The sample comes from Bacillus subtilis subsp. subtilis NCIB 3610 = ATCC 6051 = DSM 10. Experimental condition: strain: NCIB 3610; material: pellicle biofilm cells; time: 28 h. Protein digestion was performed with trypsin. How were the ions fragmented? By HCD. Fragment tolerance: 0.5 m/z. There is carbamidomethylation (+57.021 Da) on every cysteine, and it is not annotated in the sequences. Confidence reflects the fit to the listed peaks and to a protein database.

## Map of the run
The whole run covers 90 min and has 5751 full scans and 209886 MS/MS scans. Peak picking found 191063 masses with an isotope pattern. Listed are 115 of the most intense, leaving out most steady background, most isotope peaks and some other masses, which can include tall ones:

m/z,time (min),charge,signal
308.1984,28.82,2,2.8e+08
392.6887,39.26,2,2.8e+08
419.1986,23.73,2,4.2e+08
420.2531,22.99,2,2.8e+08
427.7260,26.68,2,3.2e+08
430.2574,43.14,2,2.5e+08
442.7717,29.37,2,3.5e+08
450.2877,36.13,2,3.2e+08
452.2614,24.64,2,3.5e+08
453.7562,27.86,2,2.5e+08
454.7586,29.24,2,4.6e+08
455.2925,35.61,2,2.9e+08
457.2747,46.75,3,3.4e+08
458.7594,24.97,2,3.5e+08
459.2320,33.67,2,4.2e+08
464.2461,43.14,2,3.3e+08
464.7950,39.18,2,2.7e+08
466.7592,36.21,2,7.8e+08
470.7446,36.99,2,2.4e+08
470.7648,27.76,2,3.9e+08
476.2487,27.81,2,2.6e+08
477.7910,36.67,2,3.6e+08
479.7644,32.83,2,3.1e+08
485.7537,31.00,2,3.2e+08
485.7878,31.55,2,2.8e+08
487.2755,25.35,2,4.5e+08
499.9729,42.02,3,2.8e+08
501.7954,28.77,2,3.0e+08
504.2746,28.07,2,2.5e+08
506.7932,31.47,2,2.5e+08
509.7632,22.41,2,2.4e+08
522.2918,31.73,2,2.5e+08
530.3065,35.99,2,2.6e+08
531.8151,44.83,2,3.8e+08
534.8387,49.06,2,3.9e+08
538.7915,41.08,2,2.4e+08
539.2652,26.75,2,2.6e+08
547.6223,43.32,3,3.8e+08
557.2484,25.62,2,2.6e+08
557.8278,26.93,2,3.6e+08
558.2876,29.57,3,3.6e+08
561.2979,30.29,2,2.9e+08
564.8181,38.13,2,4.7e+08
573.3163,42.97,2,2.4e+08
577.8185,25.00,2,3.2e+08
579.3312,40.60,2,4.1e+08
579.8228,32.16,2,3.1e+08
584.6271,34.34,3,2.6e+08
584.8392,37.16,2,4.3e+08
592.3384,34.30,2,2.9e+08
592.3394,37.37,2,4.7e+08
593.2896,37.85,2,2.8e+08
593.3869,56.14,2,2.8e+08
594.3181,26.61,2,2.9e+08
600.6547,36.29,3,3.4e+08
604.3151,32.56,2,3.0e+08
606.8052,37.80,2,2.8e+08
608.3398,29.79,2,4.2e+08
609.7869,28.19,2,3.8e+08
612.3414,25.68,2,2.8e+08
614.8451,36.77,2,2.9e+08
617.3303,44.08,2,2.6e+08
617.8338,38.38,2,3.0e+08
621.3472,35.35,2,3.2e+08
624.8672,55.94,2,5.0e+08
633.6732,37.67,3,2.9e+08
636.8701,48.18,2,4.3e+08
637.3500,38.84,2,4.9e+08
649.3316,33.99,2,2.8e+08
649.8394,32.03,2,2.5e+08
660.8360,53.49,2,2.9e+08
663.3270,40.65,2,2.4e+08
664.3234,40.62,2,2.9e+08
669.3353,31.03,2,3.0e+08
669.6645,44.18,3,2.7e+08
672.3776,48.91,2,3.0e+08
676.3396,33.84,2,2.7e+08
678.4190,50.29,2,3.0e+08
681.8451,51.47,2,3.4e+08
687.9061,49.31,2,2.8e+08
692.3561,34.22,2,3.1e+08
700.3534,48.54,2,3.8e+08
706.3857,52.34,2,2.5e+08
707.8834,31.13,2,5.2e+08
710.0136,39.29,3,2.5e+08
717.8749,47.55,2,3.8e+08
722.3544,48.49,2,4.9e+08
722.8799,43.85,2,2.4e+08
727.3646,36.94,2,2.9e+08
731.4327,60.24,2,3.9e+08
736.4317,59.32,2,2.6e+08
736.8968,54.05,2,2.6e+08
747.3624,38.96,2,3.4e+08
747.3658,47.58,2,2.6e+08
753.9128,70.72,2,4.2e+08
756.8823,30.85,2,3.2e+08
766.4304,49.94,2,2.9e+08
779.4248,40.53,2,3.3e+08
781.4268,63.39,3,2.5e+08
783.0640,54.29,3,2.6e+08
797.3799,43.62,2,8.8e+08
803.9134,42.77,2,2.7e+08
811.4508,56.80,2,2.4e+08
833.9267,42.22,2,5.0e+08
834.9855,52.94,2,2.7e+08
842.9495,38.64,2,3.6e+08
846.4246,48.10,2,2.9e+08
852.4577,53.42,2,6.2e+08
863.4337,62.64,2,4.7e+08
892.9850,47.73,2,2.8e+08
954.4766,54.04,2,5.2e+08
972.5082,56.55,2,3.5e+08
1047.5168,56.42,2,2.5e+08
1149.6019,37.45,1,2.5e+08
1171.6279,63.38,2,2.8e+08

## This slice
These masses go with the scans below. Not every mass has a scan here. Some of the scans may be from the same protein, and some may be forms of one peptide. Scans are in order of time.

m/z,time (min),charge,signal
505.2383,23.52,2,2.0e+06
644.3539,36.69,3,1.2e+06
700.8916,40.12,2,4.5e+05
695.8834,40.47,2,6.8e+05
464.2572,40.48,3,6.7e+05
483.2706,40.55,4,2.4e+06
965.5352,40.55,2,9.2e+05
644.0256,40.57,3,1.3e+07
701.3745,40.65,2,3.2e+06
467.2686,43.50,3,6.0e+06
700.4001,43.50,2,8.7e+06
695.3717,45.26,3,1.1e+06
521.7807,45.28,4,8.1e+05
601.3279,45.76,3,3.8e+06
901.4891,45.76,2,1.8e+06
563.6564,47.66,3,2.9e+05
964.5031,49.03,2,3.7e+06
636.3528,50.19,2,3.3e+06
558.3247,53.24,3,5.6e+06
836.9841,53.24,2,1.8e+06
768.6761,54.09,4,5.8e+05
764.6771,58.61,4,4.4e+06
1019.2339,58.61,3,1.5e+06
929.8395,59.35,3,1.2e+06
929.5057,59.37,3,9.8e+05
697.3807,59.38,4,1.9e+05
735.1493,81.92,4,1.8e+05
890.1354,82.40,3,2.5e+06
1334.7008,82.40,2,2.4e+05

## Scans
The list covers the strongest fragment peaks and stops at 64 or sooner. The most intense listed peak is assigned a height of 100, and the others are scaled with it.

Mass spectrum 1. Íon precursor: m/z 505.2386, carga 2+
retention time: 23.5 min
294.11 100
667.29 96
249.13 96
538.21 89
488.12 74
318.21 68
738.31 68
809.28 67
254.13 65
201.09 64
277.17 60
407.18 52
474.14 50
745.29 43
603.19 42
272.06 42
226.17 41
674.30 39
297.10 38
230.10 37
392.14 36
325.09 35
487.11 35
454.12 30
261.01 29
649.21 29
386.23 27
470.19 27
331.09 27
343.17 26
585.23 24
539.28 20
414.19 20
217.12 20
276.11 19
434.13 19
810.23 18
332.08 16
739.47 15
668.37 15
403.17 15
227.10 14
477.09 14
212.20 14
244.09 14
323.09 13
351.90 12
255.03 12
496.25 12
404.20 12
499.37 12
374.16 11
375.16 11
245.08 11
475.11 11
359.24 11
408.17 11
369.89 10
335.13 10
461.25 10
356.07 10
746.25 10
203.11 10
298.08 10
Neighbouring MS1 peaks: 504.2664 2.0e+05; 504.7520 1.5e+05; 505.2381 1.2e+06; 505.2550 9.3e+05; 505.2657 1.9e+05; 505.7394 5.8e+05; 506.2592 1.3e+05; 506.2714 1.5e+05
Rank 1: EAAAEMIM(ox)K
P(correct): 99%
Peaks accounted for: 294.11 y2 | 407.18 y3 | 538.21 y4 | 667.29 y5 | 738.31 y6 | 809.28 y7 | 201.09 b2 | 272.06 b3 | 343.17 b4 | 603.19 b6 | 276.11 y2-18 | 454.12 b5-18 | 585.23 b6-18 | 244.09 a3 | 496.25 precursor-18(2+) | 408.17 y3+i | 539.28 y4+i | 668.37 y5+i | 739.47 y6+i | 810.23 y7+i

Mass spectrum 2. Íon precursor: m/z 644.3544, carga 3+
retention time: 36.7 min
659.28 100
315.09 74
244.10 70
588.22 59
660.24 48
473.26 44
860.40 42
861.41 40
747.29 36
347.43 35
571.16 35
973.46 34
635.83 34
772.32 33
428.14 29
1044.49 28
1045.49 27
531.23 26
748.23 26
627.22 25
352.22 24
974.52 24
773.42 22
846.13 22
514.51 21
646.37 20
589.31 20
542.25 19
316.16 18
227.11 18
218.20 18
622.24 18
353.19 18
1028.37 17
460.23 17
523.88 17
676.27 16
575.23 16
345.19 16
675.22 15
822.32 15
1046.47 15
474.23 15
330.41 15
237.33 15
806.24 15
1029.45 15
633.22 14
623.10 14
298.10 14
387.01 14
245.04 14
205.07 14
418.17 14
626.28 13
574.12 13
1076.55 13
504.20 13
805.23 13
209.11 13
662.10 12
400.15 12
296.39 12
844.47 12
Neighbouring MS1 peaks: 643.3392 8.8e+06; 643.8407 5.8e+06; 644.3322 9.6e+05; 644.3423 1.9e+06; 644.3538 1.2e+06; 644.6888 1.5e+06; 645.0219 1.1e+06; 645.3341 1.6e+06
Rank 1: TTAEKDEALSLIAN(deam)GLRK
P(correct): 85%
Close rivals: TTAEKDEALSLIANGLR(cit)K, probability 10%
Fragments explained for the leading candidate: 473.26 y4 | 588.22 y5 | 659.28 y6 | 772.32 y7 | 531.23 b5 | 523.88 b10(2+) | 1028.37 b10-18 | 747.29 a7 | 474.23 y4+i | 589.31 y5+i | 660.24 y6+i

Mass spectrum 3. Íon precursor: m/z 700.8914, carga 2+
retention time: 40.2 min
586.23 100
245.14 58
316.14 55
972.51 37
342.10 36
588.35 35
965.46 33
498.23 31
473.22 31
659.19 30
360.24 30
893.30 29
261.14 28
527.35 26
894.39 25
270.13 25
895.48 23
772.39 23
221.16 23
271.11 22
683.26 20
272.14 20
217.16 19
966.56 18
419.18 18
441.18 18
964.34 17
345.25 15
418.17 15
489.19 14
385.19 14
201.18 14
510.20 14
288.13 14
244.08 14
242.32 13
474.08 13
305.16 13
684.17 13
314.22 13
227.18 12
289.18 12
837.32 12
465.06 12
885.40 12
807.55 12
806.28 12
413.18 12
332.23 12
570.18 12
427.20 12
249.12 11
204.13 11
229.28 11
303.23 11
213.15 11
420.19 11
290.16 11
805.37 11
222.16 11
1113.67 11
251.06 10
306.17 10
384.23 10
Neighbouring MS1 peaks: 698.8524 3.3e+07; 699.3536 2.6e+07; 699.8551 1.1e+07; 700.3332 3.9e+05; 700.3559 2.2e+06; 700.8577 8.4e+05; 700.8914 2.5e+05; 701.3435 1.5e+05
Relative to scan 2, this peptide measures about 530.27 Da lighter. Recurring here: that scan's y4, y5, y6 and y7.
Rank 1: DEALSLIAN(deam)GLRK
P(correct): 95%
Peaks accounted for: 303.23 y2 | 473.22 y4 | 588.35 y5 | 659.19 y6 | 772.39 y7 | 885.40 y8 | 972.51 y9 | 245.14 b2 | 316.14 b3 | 498.23 b5-18 | 217.16 a2 | 288.13 a3 | 474.08 y4+i

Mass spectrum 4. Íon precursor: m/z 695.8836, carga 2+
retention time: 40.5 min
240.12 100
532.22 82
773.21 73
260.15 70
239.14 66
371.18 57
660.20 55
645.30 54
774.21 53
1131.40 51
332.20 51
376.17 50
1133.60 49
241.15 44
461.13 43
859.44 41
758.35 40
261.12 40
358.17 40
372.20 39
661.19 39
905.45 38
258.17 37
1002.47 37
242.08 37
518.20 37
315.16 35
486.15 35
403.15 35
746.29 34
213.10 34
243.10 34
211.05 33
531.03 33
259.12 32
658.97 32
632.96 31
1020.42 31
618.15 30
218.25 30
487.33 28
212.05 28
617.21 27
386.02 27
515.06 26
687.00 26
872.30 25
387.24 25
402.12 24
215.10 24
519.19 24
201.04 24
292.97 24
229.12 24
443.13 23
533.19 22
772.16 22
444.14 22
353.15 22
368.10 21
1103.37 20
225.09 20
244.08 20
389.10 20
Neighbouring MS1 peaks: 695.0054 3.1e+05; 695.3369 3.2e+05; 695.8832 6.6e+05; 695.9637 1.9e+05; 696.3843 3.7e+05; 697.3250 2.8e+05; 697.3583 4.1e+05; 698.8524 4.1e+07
Rank 1: KELDFLLAENAK
P(correct): 99%
Peaks accounted for: 218.25 y2 | 332.20 y3 | 461.13 y4 | 532.22 y5 | 645.30 y6 | 758.35 y7 | 905.45 y8 | 1020.42 y9 | 1133.60 y10 | 258.17 b2 | 371.18 b3 | 486.15 b4 | 746.29 b6 | 859.44 b7 | 201.04 y2-17 | 443.13 y4-18 | 240.12 b2-18 | 353.15 b3-18 | 687.00 precursor-18(2+) | 533.19 y5+i

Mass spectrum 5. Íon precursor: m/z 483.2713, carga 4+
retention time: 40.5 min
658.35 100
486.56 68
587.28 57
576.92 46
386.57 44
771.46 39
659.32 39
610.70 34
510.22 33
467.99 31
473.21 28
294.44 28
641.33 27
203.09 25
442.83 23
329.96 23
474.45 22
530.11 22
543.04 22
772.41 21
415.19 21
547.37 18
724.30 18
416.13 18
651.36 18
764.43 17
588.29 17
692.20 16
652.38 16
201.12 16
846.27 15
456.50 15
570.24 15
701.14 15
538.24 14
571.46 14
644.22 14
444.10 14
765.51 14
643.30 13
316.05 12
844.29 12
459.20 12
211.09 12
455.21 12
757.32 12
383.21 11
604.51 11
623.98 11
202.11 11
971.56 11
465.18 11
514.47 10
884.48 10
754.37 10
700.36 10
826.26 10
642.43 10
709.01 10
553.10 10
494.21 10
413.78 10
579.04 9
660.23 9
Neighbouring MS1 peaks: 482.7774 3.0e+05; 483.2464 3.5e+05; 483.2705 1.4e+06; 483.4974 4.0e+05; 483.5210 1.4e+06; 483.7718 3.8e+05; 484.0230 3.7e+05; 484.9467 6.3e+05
Rank 1: TTAEKDEALSLIANGLRK
P(correct): 99%
Peaks accounted for: 473.21 y4 | 587.28 y5 | 658.35 y6 | 771.46 y7 | 884.48 y8 | 971.56 y9 | 486.56 y9(2+) | 543.04 y10(2+) | 643.30 y12(2+) | 700.36 y13(2+) | 764.43 y14(2+) | 510.22 y14(3+) | 576.92 y16(3+) | 610.70 y17(3+) | 203.09 b2 | 846.27 b8 | 455.21 y4-18 | 570.24 y5-17 | 641.33 y6-17 | 754.37 y7-17 | 757.32 b7-18 | 588.29 y5+i | 642.43 y6-17+i | 659.32 y6+i | 772.41 y7+i

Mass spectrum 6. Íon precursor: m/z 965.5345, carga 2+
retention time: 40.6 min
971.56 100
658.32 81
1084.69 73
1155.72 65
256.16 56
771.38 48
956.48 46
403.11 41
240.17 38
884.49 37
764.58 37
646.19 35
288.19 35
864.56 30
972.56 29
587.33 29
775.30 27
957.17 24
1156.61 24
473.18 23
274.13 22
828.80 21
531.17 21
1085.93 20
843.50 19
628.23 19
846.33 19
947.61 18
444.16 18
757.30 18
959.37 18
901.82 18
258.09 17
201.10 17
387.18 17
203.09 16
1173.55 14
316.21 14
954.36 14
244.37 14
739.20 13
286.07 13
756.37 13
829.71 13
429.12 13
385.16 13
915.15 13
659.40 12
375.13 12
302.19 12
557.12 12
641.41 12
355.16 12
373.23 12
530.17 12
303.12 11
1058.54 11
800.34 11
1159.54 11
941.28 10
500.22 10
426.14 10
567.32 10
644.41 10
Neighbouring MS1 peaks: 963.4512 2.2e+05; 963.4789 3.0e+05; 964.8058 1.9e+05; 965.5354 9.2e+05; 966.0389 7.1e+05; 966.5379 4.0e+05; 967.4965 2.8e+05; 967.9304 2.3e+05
Same neutral mass as scan 5, at another charge and at about the same time. Shared peaks include that scan's b8, y4, y5, y6, y7, y8, y9 and y14(2+).
Rank 1: TTAEKDEALSLIANGLRK
P(correct): 99%
Peaks accounted for: 303.12 y2 | 473.18 y4 | 587.33 y5 | 658.32 y6 | 771.38 y7 | 884.49 y8 | 971.56 y9 | 1084.69 y10 | 1155.72 y11 | 764.58 y14(2+) | 864.56 y16(2+) | 915.15 y17(2+) | 203.09 b2 | 274.13 b3 | 403.11 b4 | 531.17 b5 | 646.19 b6 | 775.30 b7 | 846.33 b8 | 959.37 b9 | 1159.54 b11 | 256.16 b3-18 | 385.16 b4-18 | 628.23 b6-18 | 757.30 b7-18 | 375.13 a4 | 956.48 precursor-18(2+) | 659.40 y6+i | 972.56 y9+i | 1156.61 y11+i

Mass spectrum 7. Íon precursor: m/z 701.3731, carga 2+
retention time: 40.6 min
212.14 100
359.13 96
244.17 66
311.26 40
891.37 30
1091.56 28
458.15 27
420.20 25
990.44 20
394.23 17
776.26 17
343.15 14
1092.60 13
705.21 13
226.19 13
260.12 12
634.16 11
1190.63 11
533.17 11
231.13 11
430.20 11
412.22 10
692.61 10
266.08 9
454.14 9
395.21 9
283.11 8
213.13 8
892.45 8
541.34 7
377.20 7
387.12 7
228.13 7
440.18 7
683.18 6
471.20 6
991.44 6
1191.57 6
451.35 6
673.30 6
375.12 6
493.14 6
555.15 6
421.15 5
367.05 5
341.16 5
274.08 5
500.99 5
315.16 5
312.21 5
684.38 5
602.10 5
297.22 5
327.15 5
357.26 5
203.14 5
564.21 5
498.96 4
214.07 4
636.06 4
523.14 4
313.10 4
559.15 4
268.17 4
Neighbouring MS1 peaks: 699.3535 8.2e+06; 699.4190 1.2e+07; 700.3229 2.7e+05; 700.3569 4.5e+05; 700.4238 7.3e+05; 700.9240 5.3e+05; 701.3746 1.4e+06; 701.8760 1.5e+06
Rank 1: PNVTVDAATLCLK
P(correct): 99%
Peaks accounted for: 260.12 y2 | 420.20 y3 | 533.17 y4 | 634.16 y5 | 705.21 y6 | 776.26 y7 | 891.37 y8 | 990.44 y9 | 1091.56 y10 | 1190.63 y11 | 212.14 b2 | 311.26 b3 | 412.22 b4 | 394.23 b4-18 | 493.14 b5-18 | 283.11 a3 | 692.61 precursor-18(2+) | 421.15 y3+i | 892.45 y8+i | 991.44 y9+i | 1092.60 y10+i | 1191.57 y11+i

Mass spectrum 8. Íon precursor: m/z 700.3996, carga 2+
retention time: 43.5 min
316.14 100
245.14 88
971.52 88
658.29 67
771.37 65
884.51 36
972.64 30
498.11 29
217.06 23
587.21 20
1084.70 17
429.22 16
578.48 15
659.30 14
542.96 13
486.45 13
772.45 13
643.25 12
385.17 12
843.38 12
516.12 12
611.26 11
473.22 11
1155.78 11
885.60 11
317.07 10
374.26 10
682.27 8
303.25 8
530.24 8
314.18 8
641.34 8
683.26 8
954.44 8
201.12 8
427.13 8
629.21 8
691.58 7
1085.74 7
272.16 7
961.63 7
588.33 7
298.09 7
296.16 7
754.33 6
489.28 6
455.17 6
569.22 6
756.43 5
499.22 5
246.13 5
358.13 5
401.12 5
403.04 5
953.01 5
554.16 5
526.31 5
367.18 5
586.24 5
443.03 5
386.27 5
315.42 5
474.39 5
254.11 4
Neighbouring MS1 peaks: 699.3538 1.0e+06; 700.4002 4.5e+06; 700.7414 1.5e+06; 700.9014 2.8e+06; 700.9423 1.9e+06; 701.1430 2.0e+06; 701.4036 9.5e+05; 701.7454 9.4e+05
Compared with scan 3, the neutral mass is about 0.98 Da lighter. The peaks in common include that scan's b2, b3, y2 and y4.
Rank 1: DEALSLIANGLRK
P(correct): 99%
Peaks accounted for: 303.25 y2 | 473.22 y4 | 587.21 y5 | 658.29 y6 | 771.37 y7 | 884.51 y8 | 971.52 y9 | 486.45 y9(2+) | 1084.70 y10 | 542.96 y10(2+) | 1155.78 y11 | 578.48 y11(2+) | 643.25 y12(2+) | 245.14 b2 | 316.14 b3 | 429.22 b4 | 516.12 b5 | 629.21 b6 | 455.17 y4-18 | 641.34 y6-17 | 754.33 y7-17 | 954.44 y9-17 | 298.09 b3-18 | 498.11 b5-18 | 611.26 b6-18 | 217.06 a2 | 401.12 a4 | 474.39 y4+i | 499.22 b5-18+i | 588.33 y5+i | 659.30 y6+i | 772.45 y7+i | 885.60 y8+i | 972.64 y9+i | 1085.74 y10+i

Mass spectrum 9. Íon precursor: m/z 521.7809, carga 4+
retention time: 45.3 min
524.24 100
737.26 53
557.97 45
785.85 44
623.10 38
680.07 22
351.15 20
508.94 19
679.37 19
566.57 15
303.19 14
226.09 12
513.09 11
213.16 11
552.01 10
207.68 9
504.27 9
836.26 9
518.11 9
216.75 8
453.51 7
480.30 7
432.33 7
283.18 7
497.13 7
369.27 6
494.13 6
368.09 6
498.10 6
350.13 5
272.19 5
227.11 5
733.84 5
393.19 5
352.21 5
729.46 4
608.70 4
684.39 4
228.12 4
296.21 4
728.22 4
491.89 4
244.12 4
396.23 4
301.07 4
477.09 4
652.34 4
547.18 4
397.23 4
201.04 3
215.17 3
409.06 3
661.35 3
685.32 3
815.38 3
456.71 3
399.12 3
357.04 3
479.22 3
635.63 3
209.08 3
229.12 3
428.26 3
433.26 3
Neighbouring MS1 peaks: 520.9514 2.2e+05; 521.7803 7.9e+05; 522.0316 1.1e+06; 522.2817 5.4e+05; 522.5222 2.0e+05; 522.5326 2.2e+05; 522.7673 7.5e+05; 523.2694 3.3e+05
Rank 1: ENGLTPDIIDRLSLDEKR
P(correct): 99%
Peaks accounted for: 303.19 y2 | 432.33 y3 | 216.75 y3(2+) | 547.18 y4 | 508.94 y8(2+) | 566.57 y9(2+) | 623.10 y10(2+) | 679.37 y11(2+) | 737.26 y12(2+) | 785.85 y13(2+) | 524.24 y13(3+) | 836.26 y14(2+) | 557.97 y14(3+) | 244.12 b2 | 301.07 b3 | 226.09 b2-18 | 396.23 b4-18 | 207.68 b4(2+) or y3-18(2+)

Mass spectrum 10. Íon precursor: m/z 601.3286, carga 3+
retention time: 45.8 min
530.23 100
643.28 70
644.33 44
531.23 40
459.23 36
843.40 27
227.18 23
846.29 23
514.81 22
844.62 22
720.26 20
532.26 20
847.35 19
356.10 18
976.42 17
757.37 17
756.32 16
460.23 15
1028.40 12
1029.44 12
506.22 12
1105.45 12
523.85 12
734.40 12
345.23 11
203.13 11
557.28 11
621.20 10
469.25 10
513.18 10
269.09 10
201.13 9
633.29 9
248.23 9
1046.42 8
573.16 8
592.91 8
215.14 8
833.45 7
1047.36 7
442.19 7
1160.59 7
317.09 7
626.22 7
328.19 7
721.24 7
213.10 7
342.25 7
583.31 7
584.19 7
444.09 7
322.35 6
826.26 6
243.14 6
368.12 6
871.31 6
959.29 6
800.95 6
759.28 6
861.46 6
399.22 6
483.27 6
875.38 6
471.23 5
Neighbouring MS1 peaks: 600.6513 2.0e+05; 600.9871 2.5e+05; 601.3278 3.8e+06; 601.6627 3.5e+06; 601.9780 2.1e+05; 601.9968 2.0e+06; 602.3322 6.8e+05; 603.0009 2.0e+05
Compared with scan 6, the neutral mass is about 128.09 Da lighter. Recurring here: that scan's b2, b8 and b9. Moved by the same mass: scan 6's y4 to 345.23 (y3 here), y5 to 459.23 (y4 here), y6 to 530.23 (y5 here), y7 to 643.28 (y6 here), y8 to 756.32 (y7 here).
Rank 1: TTAEKDEALSLIANGLR
P(correct): 99%
Peaks accounted for: 345.23 y3 | 459.23 y4 | 530.23 y5 | 643.28 y6 | 322.35 y6(2+) | 756.32 y7 | 843.40 y8 | 203.13 b2 | 846.29 b8 | 959.29 b9 | 1046.42 b10 | 523.85 b10(2+) | 328.19 y3-17 | 442.19 y4-17 | 626.22 y6-17 | 471.23 b9-18(2+) | 1028.40 b10-18 | 720.26 b14-18(2+) | 513.18 b5-18 or y5-17 | 514.81 b10-18(2+) or y10(2+) | 460.23 y4+i

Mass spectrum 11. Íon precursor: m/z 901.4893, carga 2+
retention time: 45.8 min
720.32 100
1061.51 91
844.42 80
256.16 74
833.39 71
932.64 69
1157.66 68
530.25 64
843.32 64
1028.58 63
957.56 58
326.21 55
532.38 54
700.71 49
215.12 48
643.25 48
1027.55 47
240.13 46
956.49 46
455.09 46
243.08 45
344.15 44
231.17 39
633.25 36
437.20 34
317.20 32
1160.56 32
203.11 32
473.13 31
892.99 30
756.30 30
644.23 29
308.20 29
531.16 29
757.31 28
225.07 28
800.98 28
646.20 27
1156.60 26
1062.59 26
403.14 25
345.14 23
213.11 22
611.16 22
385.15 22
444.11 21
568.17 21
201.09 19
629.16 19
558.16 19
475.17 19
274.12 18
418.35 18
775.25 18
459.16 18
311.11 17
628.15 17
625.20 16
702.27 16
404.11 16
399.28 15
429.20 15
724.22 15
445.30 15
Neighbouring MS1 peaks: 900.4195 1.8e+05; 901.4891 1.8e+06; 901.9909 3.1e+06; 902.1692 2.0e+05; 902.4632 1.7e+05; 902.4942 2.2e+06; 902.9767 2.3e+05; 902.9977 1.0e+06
Same neutral mass as scan 10, in a different charge state and at about the same time. The peaks in common include that scan's b2, y3, y4, y5, y6, y7 and y8.
Rank 1: TTAEKDEALSLIANGLR
P(correct): 99%
Peaks accounted for: 345.14 y3 | 459.16 y4 | 530.25 y5 | 643.25 y6 | 756.30 y7 | 843.32 y8 | 956.49 y9 | 1027.55 y10 | 1156.60 y11 | 203.11 b2 | 274.12 b3 | 403.14 b4 | 531.16 b5 | 646.20 b6 | 775.25 b7 | 625.20 y6-18 | 385.15 b4-18 | 628.15 b6-18 | 629.16 b6-17

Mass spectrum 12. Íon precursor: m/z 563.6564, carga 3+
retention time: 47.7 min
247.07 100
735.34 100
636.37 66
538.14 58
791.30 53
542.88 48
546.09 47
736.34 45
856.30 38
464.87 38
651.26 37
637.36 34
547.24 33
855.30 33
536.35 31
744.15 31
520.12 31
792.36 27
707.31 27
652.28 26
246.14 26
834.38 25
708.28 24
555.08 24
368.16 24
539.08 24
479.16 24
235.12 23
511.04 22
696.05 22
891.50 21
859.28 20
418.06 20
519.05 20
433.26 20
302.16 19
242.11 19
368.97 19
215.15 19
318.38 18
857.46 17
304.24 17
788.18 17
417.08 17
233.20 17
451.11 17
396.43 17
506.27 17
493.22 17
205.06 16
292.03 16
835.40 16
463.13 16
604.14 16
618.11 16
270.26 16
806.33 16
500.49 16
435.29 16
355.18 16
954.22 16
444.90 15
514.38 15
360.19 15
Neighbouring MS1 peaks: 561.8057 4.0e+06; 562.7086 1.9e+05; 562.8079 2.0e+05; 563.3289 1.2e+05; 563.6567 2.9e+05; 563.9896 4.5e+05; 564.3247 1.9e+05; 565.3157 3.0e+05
Rank 1: IRVPLGVVGM(ox)IYEAR
P(correct): 99%
Peaks accounted for: 246.14 y2 | 538.14 y4 | 651.26 y5 | 855.30 y7 | 636.37 b6 | 735.34 b7 | 368.16 b7(2+) | 834.38 b8 | 891.50 b9 | 242.11 a2 | 539.08 y4+i | 637.36 b6+i | 736.34 b7+i | 835.40 b8+i

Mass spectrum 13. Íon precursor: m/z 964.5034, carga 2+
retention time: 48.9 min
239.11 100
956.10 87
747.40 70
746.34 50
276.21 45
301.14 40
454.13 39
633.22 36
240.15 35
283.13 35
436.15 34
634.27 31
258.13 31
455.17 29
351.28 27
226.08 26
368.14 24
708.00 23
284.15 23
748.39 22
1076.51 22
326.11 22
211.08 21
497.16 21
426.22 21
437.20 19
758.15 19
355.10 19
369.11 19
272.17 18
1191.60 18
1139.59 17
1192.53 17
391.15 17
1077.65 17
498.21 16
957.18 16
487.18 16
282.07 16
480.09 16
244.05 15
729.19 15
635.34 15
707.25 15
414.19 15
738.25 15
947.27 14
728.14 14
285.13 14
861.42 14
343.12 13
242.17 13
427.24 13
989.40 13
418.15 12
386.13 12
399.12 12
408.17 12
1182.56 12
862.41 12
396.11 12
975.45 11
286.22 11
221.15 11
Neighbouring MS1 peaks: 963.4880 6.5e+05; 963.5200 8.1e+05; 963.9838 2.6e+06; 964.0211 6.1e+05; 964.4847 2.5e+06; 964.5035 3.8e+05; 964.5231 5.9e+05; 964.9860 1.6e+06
Relative to scan 9, the neutral mass is about 156.10 Da lighter. The peaks in common include scan 9's b2 and b3. Shifted by that mass, divided by the ion's charge: that scan's y3 to 276.21 (y2 here), y4 to 391.15 (y3 here), y14(2+) to 758.15 (y13(2+) here).
Rank 1: ENGLTPDIIDRLSLDEK
P(correct): 90%
Peaks accounted for: 276.21 y2 | 391.15 y3 | 975.45 y8 | 758.15 y13(2+) | 244.05 b2 | 301.14 b3 | 414.19 b4 | 226.08 b2-18 | 283.13 b3-18 | 396.11 b4-18 | 497.16 b5-18 | 386.13 a4 | 487.18 a5 or y4-17

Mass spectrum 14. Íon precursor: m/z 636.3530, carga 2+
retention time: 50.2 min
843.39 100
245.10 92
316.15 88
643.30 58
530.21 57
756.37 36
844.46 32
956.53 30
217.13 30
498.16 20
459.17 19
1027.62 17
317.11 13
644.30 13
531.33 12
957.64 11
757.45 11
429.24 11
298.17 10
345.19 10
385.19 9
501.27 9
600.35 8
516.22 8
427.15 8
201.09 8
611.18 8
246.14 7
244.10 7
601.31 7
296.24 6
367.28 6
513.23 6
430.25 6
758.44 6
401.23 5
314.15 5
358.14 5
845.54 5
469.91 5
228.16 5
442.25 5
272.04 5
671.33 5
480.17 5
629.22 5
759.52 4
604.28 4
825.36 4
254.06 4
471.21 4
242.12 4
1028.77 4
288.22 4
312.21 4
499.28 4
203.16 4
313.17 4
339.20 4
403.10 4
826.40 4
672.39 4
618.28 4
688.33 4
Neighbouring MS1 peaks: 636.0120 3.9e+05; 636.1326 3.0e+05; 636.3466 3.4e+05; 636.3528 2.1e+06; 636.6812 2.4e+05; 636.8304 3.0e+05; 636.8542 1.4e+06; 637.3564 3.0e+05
Relative to scan 8, the neutral mass is about 128.09 Da lighter. Shared peaks include that scan's b2, b3, b4, b5 and b6. Shifted by that mass: that scan's y4 to 345.19 (y3 here), y5 to 459.17 (y4 here), y6 to 530.21 (y5 here), y7 to 643.30 (y6 here), y8 to 756.37 (y7 here).
Rank 1: DEALSLIANGLR
P(correct): 99%
Peaks accounted for: 345.19 y3 | 459.17 y4 | 530.21 y5 | 643.30 y6 | 756.37 y7 | 843.39 y8 | 956.53 y9 | 1027.62 y10 | 245.10 b2 | 316.15 b3 | 429.24 b4 | 516.22 b5 | 629.22 b6 | 442.25 y4-17 | 513.23 y5-17 | 825.36 y8-18 | 298.17 b3-18 | 498.16 b5-18 | 611.18 b6-18 | 217.13 a2 | 401.23 a4 | 499.28 b5-18+i | 531.33 y5+i | 644.30 y6+i | 757.45 y7+i | 844.46 y8+i | 957.64 y9+i | 1028.77 y10+i

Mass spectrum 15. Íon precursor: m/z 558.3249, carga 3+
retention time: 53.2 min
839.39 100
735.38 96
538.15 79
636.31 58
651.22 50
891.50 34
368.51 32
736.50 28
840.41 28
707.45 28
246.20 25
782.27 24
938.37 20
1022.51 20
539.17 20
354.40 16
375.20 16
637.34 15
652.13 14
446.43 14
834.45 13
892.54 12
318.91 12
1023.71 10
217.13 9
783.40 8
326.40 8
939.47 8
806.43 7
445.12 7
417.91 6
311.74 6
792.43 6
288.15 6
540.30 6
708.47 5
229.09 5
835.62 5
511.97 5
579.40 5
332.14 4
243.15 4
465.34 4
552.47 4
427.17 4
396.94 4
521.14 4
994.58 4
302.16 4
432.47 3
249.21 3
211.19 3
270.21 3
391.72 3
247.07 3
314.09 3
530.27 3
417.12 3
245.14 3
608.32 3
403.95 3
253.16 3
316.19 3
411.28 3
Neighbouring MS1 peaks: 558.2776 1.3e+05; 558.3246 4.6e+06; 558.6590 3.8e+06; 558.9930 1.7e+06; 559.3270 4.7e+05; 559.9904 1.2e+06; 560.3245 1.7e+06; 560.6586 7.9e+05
Against scan 12, this peptide measures about 15.99 Da lighter. Shared peaks include that scan's b6, b7, b7(2+), b8, b9, y2, y4 and y5. Moved by the same mass: that scan's y7 to 839.39.
Rank 1: IRVPLGVVGMIYEAR
P(correct): 99%
Peaks accounted for: 246.20 y2 | 375.20 y3 | 538.15 y4 | 651.22 y5 | 782.27 y6 | 391.72 y6(2+) | 839.39 y7 | 938.37 y8 | 270.21 b2 | 579.40 b5 | 636.31 b6 | 318.91 b6(2+) | 735.38 b7 | 368.51 b7(2+) | 834.45 b8 | 417.91 b8(2+) | 891.50 b9 | 446.43 b9(2+) | 1022.51 b10 | 521.14 y4-17 | 253.16 b2-17 | 608.32 a6 | 539.17 y4+i | 637.34 b6+i | 652.13 y5+i | 736.50 b7+i | 783.40 y6+i | 835.62 b8+i | 840.41 y7+i | 892.54 b9+i | 939.47 y8+i | 1023.71 b10+i

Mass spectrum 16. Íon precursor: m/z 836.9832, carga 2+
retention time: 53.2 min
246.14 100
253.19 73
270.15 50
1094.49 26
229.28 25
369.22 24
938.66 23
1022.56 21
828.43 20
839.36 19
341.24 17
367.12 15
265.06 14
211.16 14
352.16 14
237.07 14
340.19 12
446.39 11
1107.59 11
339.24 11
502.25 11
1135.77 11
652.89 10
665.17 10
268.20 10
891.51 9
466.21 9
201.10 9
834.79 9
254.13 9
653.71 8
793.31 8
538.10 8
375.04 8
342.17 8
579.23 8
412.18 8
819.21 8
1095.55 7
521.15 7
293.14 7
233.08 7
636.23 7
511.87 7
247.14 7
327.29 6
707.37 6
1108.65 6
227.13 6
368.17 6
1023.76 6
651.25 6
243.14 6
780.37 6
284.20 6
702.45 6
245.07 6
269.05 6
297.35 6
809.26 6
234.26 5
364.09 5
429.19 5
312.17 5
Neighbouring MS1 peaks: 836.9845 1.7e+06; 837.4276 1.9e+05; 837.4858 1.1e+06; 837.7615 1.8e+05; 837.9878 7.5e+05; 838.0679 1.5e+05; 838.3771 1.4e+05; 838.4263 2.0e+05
The same neutral mass as scan 15, in a different charge state and at about the same time. The peaks in common include that scan's b9, b9(2+), b10, y2, y3, y4, y5 and y7.
Rank 1: IRVPLGVVGMIYEAR
P(correct): 99%
Peaks accounted for: 246.14 y2 | 375.04 y3 | 538.10 y4 | 651.25 y5 | 839.36 y7 | 1094.49 y10 | 652.89 y12(2+) | 702.45 y13(2+) | 780.37 y14(2+) | 270.15 b2 | 369.22 b3 | 466.21 b4 | 579.23 b5 | 891.51 b9 | 446.39 b9(2+) | 1022.56 b10 | 1135.77 b11 | 521.15 y4-17 | 253.19 b2-17 | 352.16 b3-17 | 341.24 a3 | 1023.76 b10+i | 1095.55 y10+i

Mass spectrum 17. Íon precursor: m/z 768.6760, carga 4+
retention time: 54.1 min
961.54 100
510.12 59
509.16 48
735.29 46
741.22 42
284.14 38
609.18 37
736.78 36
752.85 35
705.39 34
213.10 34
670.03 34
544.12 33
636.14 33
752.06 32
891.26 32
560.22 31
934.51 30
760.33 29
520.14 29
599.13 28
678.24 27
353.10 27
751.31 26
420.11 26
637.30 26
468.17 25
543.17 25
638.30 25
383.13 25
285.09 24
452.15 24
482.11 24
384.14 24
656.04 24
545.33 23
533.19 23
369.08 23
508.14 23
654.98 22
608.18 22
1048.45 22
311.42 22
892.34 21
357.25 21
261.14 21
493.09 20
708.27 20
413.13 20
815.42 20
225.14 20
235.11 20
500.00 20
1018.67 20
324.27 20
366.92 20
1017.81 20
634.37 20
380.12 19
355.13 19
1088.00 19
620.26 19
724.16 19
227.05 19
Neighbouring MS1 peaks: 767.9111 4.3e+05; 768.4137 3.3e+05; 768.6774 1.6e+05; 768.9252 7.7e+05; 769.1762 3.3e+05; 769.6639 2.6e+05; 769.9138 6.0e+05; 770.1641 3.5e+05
Against scan 7, this peptide measures about 1669.94 Da heavier. The peaks in common include that scan's y3, y4, y5, y6 and y8.
Rank 1: IRVPLGVVGM(ox)IYEARPNVTVDAATLCLK
P(correct): 90%
Peaks accounted for: 420.11 y3 | 533.19 y4 | 634.37 y5 | 705.39 y6 | 353.10 y6(2+) | 891.26 y8 | 1017.81 y18(2+) | 369.08 b3 | 636.14 b6 | 735.29 b7 | 892.34 y8+i

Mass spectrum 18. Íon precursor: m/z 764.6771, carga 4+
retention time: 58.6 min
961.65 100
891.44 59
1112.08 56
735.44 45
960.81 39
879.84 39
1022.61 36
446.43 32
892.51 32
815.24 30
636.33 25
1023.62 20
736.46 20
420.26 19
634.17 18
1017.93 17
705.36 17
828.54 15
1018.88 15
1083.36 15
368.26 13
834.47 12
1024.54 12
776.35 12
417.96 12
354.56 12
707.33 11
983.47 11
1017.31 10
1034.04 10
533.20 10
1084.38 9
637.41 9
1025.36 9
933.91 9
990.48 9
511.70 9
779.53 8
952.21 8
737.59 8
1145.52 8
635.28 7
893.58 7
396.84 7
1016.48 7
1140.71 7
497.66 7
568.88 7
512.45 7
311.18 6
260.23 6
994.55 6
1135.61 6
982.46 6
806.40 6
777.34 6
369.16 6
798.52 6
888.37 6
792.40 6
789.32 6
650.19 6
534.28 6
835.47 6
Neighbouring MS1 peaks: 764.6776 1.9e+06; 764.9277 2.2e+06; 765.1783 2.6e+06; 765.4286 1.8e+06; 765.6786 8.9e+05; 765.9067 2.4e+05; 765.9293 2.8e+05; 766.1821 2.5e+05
Against scan 17, the neutral mass is about 16.00 Da lighter. Recurring here: that scan's b6, b7, y3, y4, y5, y6, y8 and y18(2+).
Rank 1: IRVPLGVVGMIYEARPNVTVDAATLCLK
P(correct): 99%
Peaks accounted for: 260.23 y2 | 420.26 y3 | 533.20 y4 | 634.17 y5 | 705.36 y6 | 776.35 y7 | 891.44 y8 | 990.48 y9 | 779.53 y14(2+) | 815.24 y15(2+) | 960.81 y17(2+) | 1017.93 y18(2+) | 636.33 b6 | 735.44 b7 | 368.26 b7(2+) | 834.47 b8 | 417.96 b8(2+) | 1022.61 b10 | 511.70 b10(2+) | 1135.61 b11 | 933.91 b17(2+) | 983.47 b18(2+) | 1034.04 b19(2+) | 1140.71 b21(2+) | 994.55 a10 | 446.43 b9(2+) or y8(2+) | 879.84 y16(2+) or b25(3+) | 1083.36 b20(2+) or y19(2+) | 635.28 y5+i | 637.41 b6+i | 736.46 b7+i | 777.34 y7+i | 835.47 b8+i | 892.51 y8+i | 1023.62 b10+i

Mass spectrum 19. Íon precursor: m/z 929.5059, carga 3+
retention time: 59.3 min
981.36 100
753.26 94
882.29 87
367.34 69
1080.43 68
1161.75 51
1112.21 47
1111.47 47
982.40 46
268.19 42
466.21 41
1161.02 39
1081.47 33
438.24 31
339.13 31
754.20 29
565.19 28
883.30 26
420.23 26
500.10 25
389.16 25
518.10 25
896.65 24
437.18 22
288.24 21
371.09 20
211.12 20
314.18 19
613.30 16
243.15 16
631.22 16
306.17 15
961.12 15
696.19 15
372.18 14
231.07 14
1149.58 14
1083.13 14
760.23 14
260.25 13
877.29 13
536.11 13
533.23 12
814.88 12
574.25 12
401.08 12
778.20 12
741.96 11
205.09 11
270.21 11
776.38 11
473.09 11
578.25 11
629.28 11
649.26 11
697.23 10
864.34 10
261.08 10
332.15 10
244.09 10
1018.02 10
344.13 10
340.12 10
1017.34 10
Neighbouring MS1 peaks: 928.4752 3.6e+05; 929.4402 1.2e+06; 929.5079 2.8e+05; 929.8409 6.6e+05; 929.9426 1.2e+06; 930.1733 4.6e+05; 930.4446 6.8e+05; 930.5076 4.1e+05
Relative to scan 18, the neutral mass is about 269.18 Da lighter. Recurring here: that scan's y2, y3, y4, y7, y15(2+) and y17(2+). Shifted by that mass: scan 18's b6 to 367.34 (b4 here), b7 to 466.21 (b5 here), b8 to 565.19 (b6 here), b10 to 753.26 (b8 here).
Rank 1: VPLGVVGMIYEARPNVTVDAATLCLK
P(correct): 90%
Peaks accounted for: 260.25 y2 | 420.23 y3 | 533.23 y4 | 776.38 y7 | 814.88 y15(2+) | 961.12 y17(2+) | 1017.34 y18(2+) | 1083.13 y19(2+) | 1111.47 y20(2+) | 1161.02 y21(2+) | 864.34 y24(3+) | 896.65 y25(3+) | 367.34 b4 | 466.21 b5 | 565.19 b6 | 753.26 b8 | 741.96 b14(2+) | 243.15 y2-17 | 754.20 b8+i

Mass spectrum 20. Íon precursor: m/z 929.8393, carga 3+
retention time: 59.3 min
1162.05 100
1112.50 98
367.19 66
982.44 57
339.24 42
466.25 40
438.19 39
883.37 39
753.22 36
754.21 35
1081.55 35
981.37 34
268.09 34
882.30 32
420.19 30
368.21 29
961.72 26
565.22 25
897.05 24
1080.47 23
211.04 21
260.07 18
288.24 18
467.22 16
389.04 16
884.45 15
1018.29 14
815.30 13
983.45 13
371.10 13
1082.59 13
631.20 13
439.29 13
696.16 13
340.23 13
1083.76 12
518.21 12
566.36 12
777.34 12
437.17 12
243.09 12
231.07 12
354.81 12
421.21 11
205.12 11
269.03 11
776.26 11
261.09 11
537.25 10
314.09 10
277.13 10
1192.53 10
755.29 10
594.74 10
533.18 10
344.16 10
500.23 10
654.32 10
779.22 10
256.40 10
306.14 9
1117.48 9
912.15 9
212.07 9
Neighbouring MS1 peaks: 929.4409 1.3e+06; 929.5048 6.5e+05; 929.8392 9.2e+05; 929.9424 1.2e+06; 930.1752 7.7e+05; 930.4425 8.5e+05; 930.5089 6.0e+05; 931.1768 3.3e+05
Relative to scan 19, the neutral mass is about 1.00 Da heavier. The peaks in common include that scan's b6, b8, y2, y3, y4, y7, y15(2+) and y25(3+).
Rank 1: VPLGVVGMIYEARPN(deam)VTVDAATLCLK
P(correct): 55%
Close rivals: VPLGVVGMIYEARPNVTVDAATLCLK picked at isotope +1, probability 5%
Fragments explained for the leading candidate: 260.07 y2 | 420.19 y3 | 533.18 y4 | 776.26 y7 | 815.30 y15(2+) | 961.72 y17(2+) | 1018.29 y18(2+) | 1112.50 y20(2+) | 1162.05 y21(2+) | 897.05 y25(3+) | 367.19 b4 | 466.25 b5 | 565.22 b6 | 753.22 b8 | 243.09 y2-17 | 438.19 a5 | 421.21 y3+i | 467.22 b5+i | 566.36 b6+i

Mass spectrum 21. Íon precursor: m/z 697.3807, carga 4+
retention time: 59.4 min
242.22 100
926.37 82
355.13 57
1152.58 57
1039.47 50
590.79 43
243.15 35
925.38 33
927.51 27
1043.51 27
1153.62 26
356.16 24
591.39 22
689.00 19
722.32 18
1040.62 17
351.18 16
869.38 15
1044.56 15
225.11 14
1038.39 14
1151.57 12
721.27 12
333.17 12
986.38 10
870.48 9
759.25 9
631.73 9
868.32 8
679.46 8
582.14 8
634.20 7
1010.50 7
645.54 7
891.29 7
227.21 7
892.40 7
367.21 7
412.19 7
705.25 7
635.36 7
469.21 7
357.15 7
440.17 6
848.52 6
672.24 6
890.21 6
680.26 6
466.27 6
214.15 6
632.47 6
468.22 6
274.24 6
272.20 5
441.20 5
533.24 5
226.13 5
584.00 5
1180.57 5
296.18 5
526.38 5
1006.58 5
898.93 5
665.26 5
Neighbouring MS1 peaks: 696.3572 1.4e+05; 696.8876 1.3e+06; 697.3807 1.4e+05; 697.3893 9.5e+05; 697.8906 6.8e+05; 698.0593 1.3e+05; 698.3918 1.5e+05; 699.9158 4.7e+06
The same neutral mass as scan 19, at another charge and at about the same time. Recurring here: scan 19's b4, b5 and y4.
Rank 1: VPLGVVGMIYEARPNVTVDAATLCLK
P(correct): 90%
Peaks accounted for: 533.24 y4 | 705.25 y6 | 367.21 b4 | 466.27 b5 | 898.93 b17(2+) | 242.22 y2-18

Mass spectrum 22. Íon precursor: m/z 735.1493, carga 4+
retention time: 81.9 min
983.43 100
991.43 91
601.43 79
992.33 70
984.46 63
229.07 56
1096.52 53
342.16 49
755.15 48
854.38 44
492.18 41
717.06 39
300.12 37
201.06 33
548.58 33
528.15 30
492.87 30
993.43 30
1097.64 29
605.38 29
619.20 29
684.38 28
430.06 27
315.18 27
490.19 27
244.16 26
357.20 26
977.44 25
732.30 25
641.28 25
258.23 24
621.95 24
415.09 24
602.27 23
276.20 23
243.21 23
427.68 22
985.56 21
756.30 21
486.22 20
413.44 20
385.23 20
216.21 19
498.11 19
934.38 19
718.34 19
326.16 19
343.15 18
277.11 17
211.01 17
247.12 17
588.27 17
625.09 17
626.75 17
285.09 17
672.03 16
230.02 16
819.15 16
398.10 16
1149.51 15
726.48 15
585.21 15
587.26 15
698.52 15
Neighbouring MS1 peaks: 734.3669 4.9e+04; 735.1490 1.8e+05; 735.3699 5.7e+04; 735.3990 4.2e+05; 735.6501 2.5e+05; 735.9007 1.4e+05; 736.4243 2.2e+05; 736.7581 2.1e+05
Rank 1: IRDIADAVELLIDLADPIGDSLETIEK
P(correct): 99%
Peaks accounted for: 490.19 y4 | 619.20 y5 | 732.30 y6 | 934.38 y8 | 991.43 y9 | 601.43 y11(2+) | 385.23 b3 | 285.09 b5(2+) | 684.38 b6 | 854.38 b8 | 427.68 b8(2+) | 983.43 b9 | 492.18 b9(2+) | 1096.52 b10 | 548.58 b10(2+) | 605.38 b11(2+) | 357.20 a3 | 276.20 y2 or b5-18(2+) | 984.46 b9+i | 992.33 y9+i | 1097.64 b10+i

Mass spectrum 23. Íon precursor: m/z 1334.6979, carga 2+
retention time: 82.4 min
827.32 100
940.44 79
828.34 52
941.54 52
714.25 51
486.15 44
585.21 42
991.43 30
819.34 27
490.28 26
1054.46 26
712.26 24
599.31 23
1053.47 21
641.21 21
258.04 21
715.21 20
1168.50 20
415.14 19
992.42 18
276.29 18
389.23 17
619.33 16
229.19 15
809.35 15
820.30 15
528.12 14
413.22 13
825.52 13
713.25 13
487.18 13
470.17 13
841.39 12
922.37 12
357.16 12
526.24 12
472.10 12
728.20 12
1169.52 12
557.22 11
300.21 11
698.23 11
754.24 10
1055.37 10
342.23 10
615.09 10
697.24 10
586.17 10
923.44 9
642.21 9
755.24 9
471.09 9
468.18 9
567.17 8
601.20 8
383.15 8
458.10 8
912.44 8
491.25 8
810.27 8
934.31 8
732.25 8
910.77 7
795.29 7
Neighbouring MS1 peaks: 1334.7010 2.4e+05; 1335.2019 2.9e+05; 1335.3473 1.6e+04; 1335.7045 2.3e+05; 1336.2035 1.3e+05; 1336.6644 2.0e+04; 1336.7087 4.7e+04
Relative to scan 22, this peptide measures about 269.19 Da lighter. The peaks in common include that scan's y4, y5, y6, y8 and y9. Moved by the same mass: scan 22's b6 to 415.14 (b4 here), b8 to 585.21 (b6 here), b9 to 714.25 (b7 here), b10 to 827.32 (b8 here).
Rank 1: DIADAVELLIDLADPIGDSLETIEK
P(correct): 99%
Peaks accounted for: 389.23 y3 | 490.28 y4 | 619.33 y5 | 732.25 y6 | 819.34 y7 | 934.31 y8 | 991.43 y9 | 229.19 b2 | 300.21 b3 | 415.14 b4 | 486.15 b5 | 585.21 b6 | 714.25 b7 | 827.32 b8 | 940.44 b9 | 1053.47 b10 | 1168.50 b11 | 258.04 y2-18 | 468.18 b5-18 | 567.17 b6-18 | 809.35 b8-18 | 922.37 b9-18 | 458.10 a5 | 557.22 a6 | 912.44 a9 | 487.18 b5+i | 491.25 y4+i | 586.17 b6+i | 715.21 b7+i | 810.27 b8-18+i | 820.30 y7+i | 828.34 b8+i | 941.54 b9+i | 992.42 y9+i | 1169.52 b11+i

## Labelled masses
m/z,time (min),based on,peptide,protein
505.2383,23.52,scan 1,EAAAEMIM(ox)K,proA
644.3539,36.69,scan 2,TTAEKDEALSLIAN(deam)GLRK (site uncertain),proA
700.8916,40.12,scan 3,DEALSLIAN(deam)GLRK,proA
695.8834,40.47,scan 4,KELDFLLAENAK,proA
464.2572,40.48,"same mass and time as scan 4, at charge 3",KELDFLLAENAK,proA
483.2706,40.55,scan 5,TTAEKDEALSLIANGLRK,proA
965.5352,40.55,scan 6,TTAEKDEALSLIANGLRK,proA
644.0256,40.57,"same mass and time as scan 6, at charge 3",TTAEKDEALSLIANGLRK,proA
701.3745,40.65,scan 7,PNVTVDAATLCLK,proA
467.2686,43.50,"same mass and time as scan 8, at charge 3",DEALSLIANGLRK,proA
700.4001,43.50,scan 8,DEALSLIANGLRK,proA
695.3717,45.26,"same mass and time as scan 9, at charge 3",ENGLTPDIIDRLSLDEKR,proA
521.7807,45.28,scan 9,ENGLTPDIIDRLSLDEKR,proA
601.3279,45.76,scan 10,TTAEKDEALSLIANGLR,proA
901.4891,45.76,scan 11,TTAEKDEALSLIANGLR,proA
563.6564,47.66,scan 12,IRVPLGVVGM(ox)IYEAR,proA
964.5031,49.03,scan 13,ENGLTPDIIDRLSLDEK,proA
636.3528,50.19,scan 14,DEALSLIANGLR,proA
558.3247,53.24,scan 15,IRVPLGVVGMIYEAR,proA
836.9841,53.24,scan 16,IRVPLGVVGMIYEAR,proA
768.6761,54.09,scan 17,IRVPLGVVGM(ox)IYEARPNVTVDAATLCLK,proA
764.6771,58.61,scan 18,IRVPLGVVGMIYEARPNVTVDAATLCLK,proA
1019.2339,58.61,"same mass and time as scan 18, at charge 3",IRVPLGVVGMIYEARPNVTVDAATLCLK,proA
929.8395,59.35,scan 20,VPLGVVGMIYEARPN(deam)VTVDAATLCLK (uncertain),"proA, if the peptide is right"
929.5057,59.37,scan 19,VPLGVVGMIYEARPNVTVDAATLCLK,proA
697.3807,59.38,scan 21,VPLGVVGMIYEARPNVTVDAATLCLK,proA
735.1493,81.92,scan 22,IRDIADAVELLIDLADPIGDSLETIEK,proA
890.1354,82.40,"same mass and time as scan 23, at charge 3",DIADAVELLIDLADPIGDSLETIEK,proA
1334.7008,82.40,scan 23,DIADAVELLIDLADPIGDSLETIEK,proA

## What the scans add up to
- Scans 1, 2, 3, 4, 5, 6, 7, 8, 9, 10, 11, 12, 13, 14, 15, 16, 17, 18, 19, 21, 22 and 23: 14 peptides of Gamma-glutamyl phosphate reductase (proA, P39821). These scans cover residues 13-50, 57-101 and 110-137 of its 415 residues. Scan 20 may belong here too.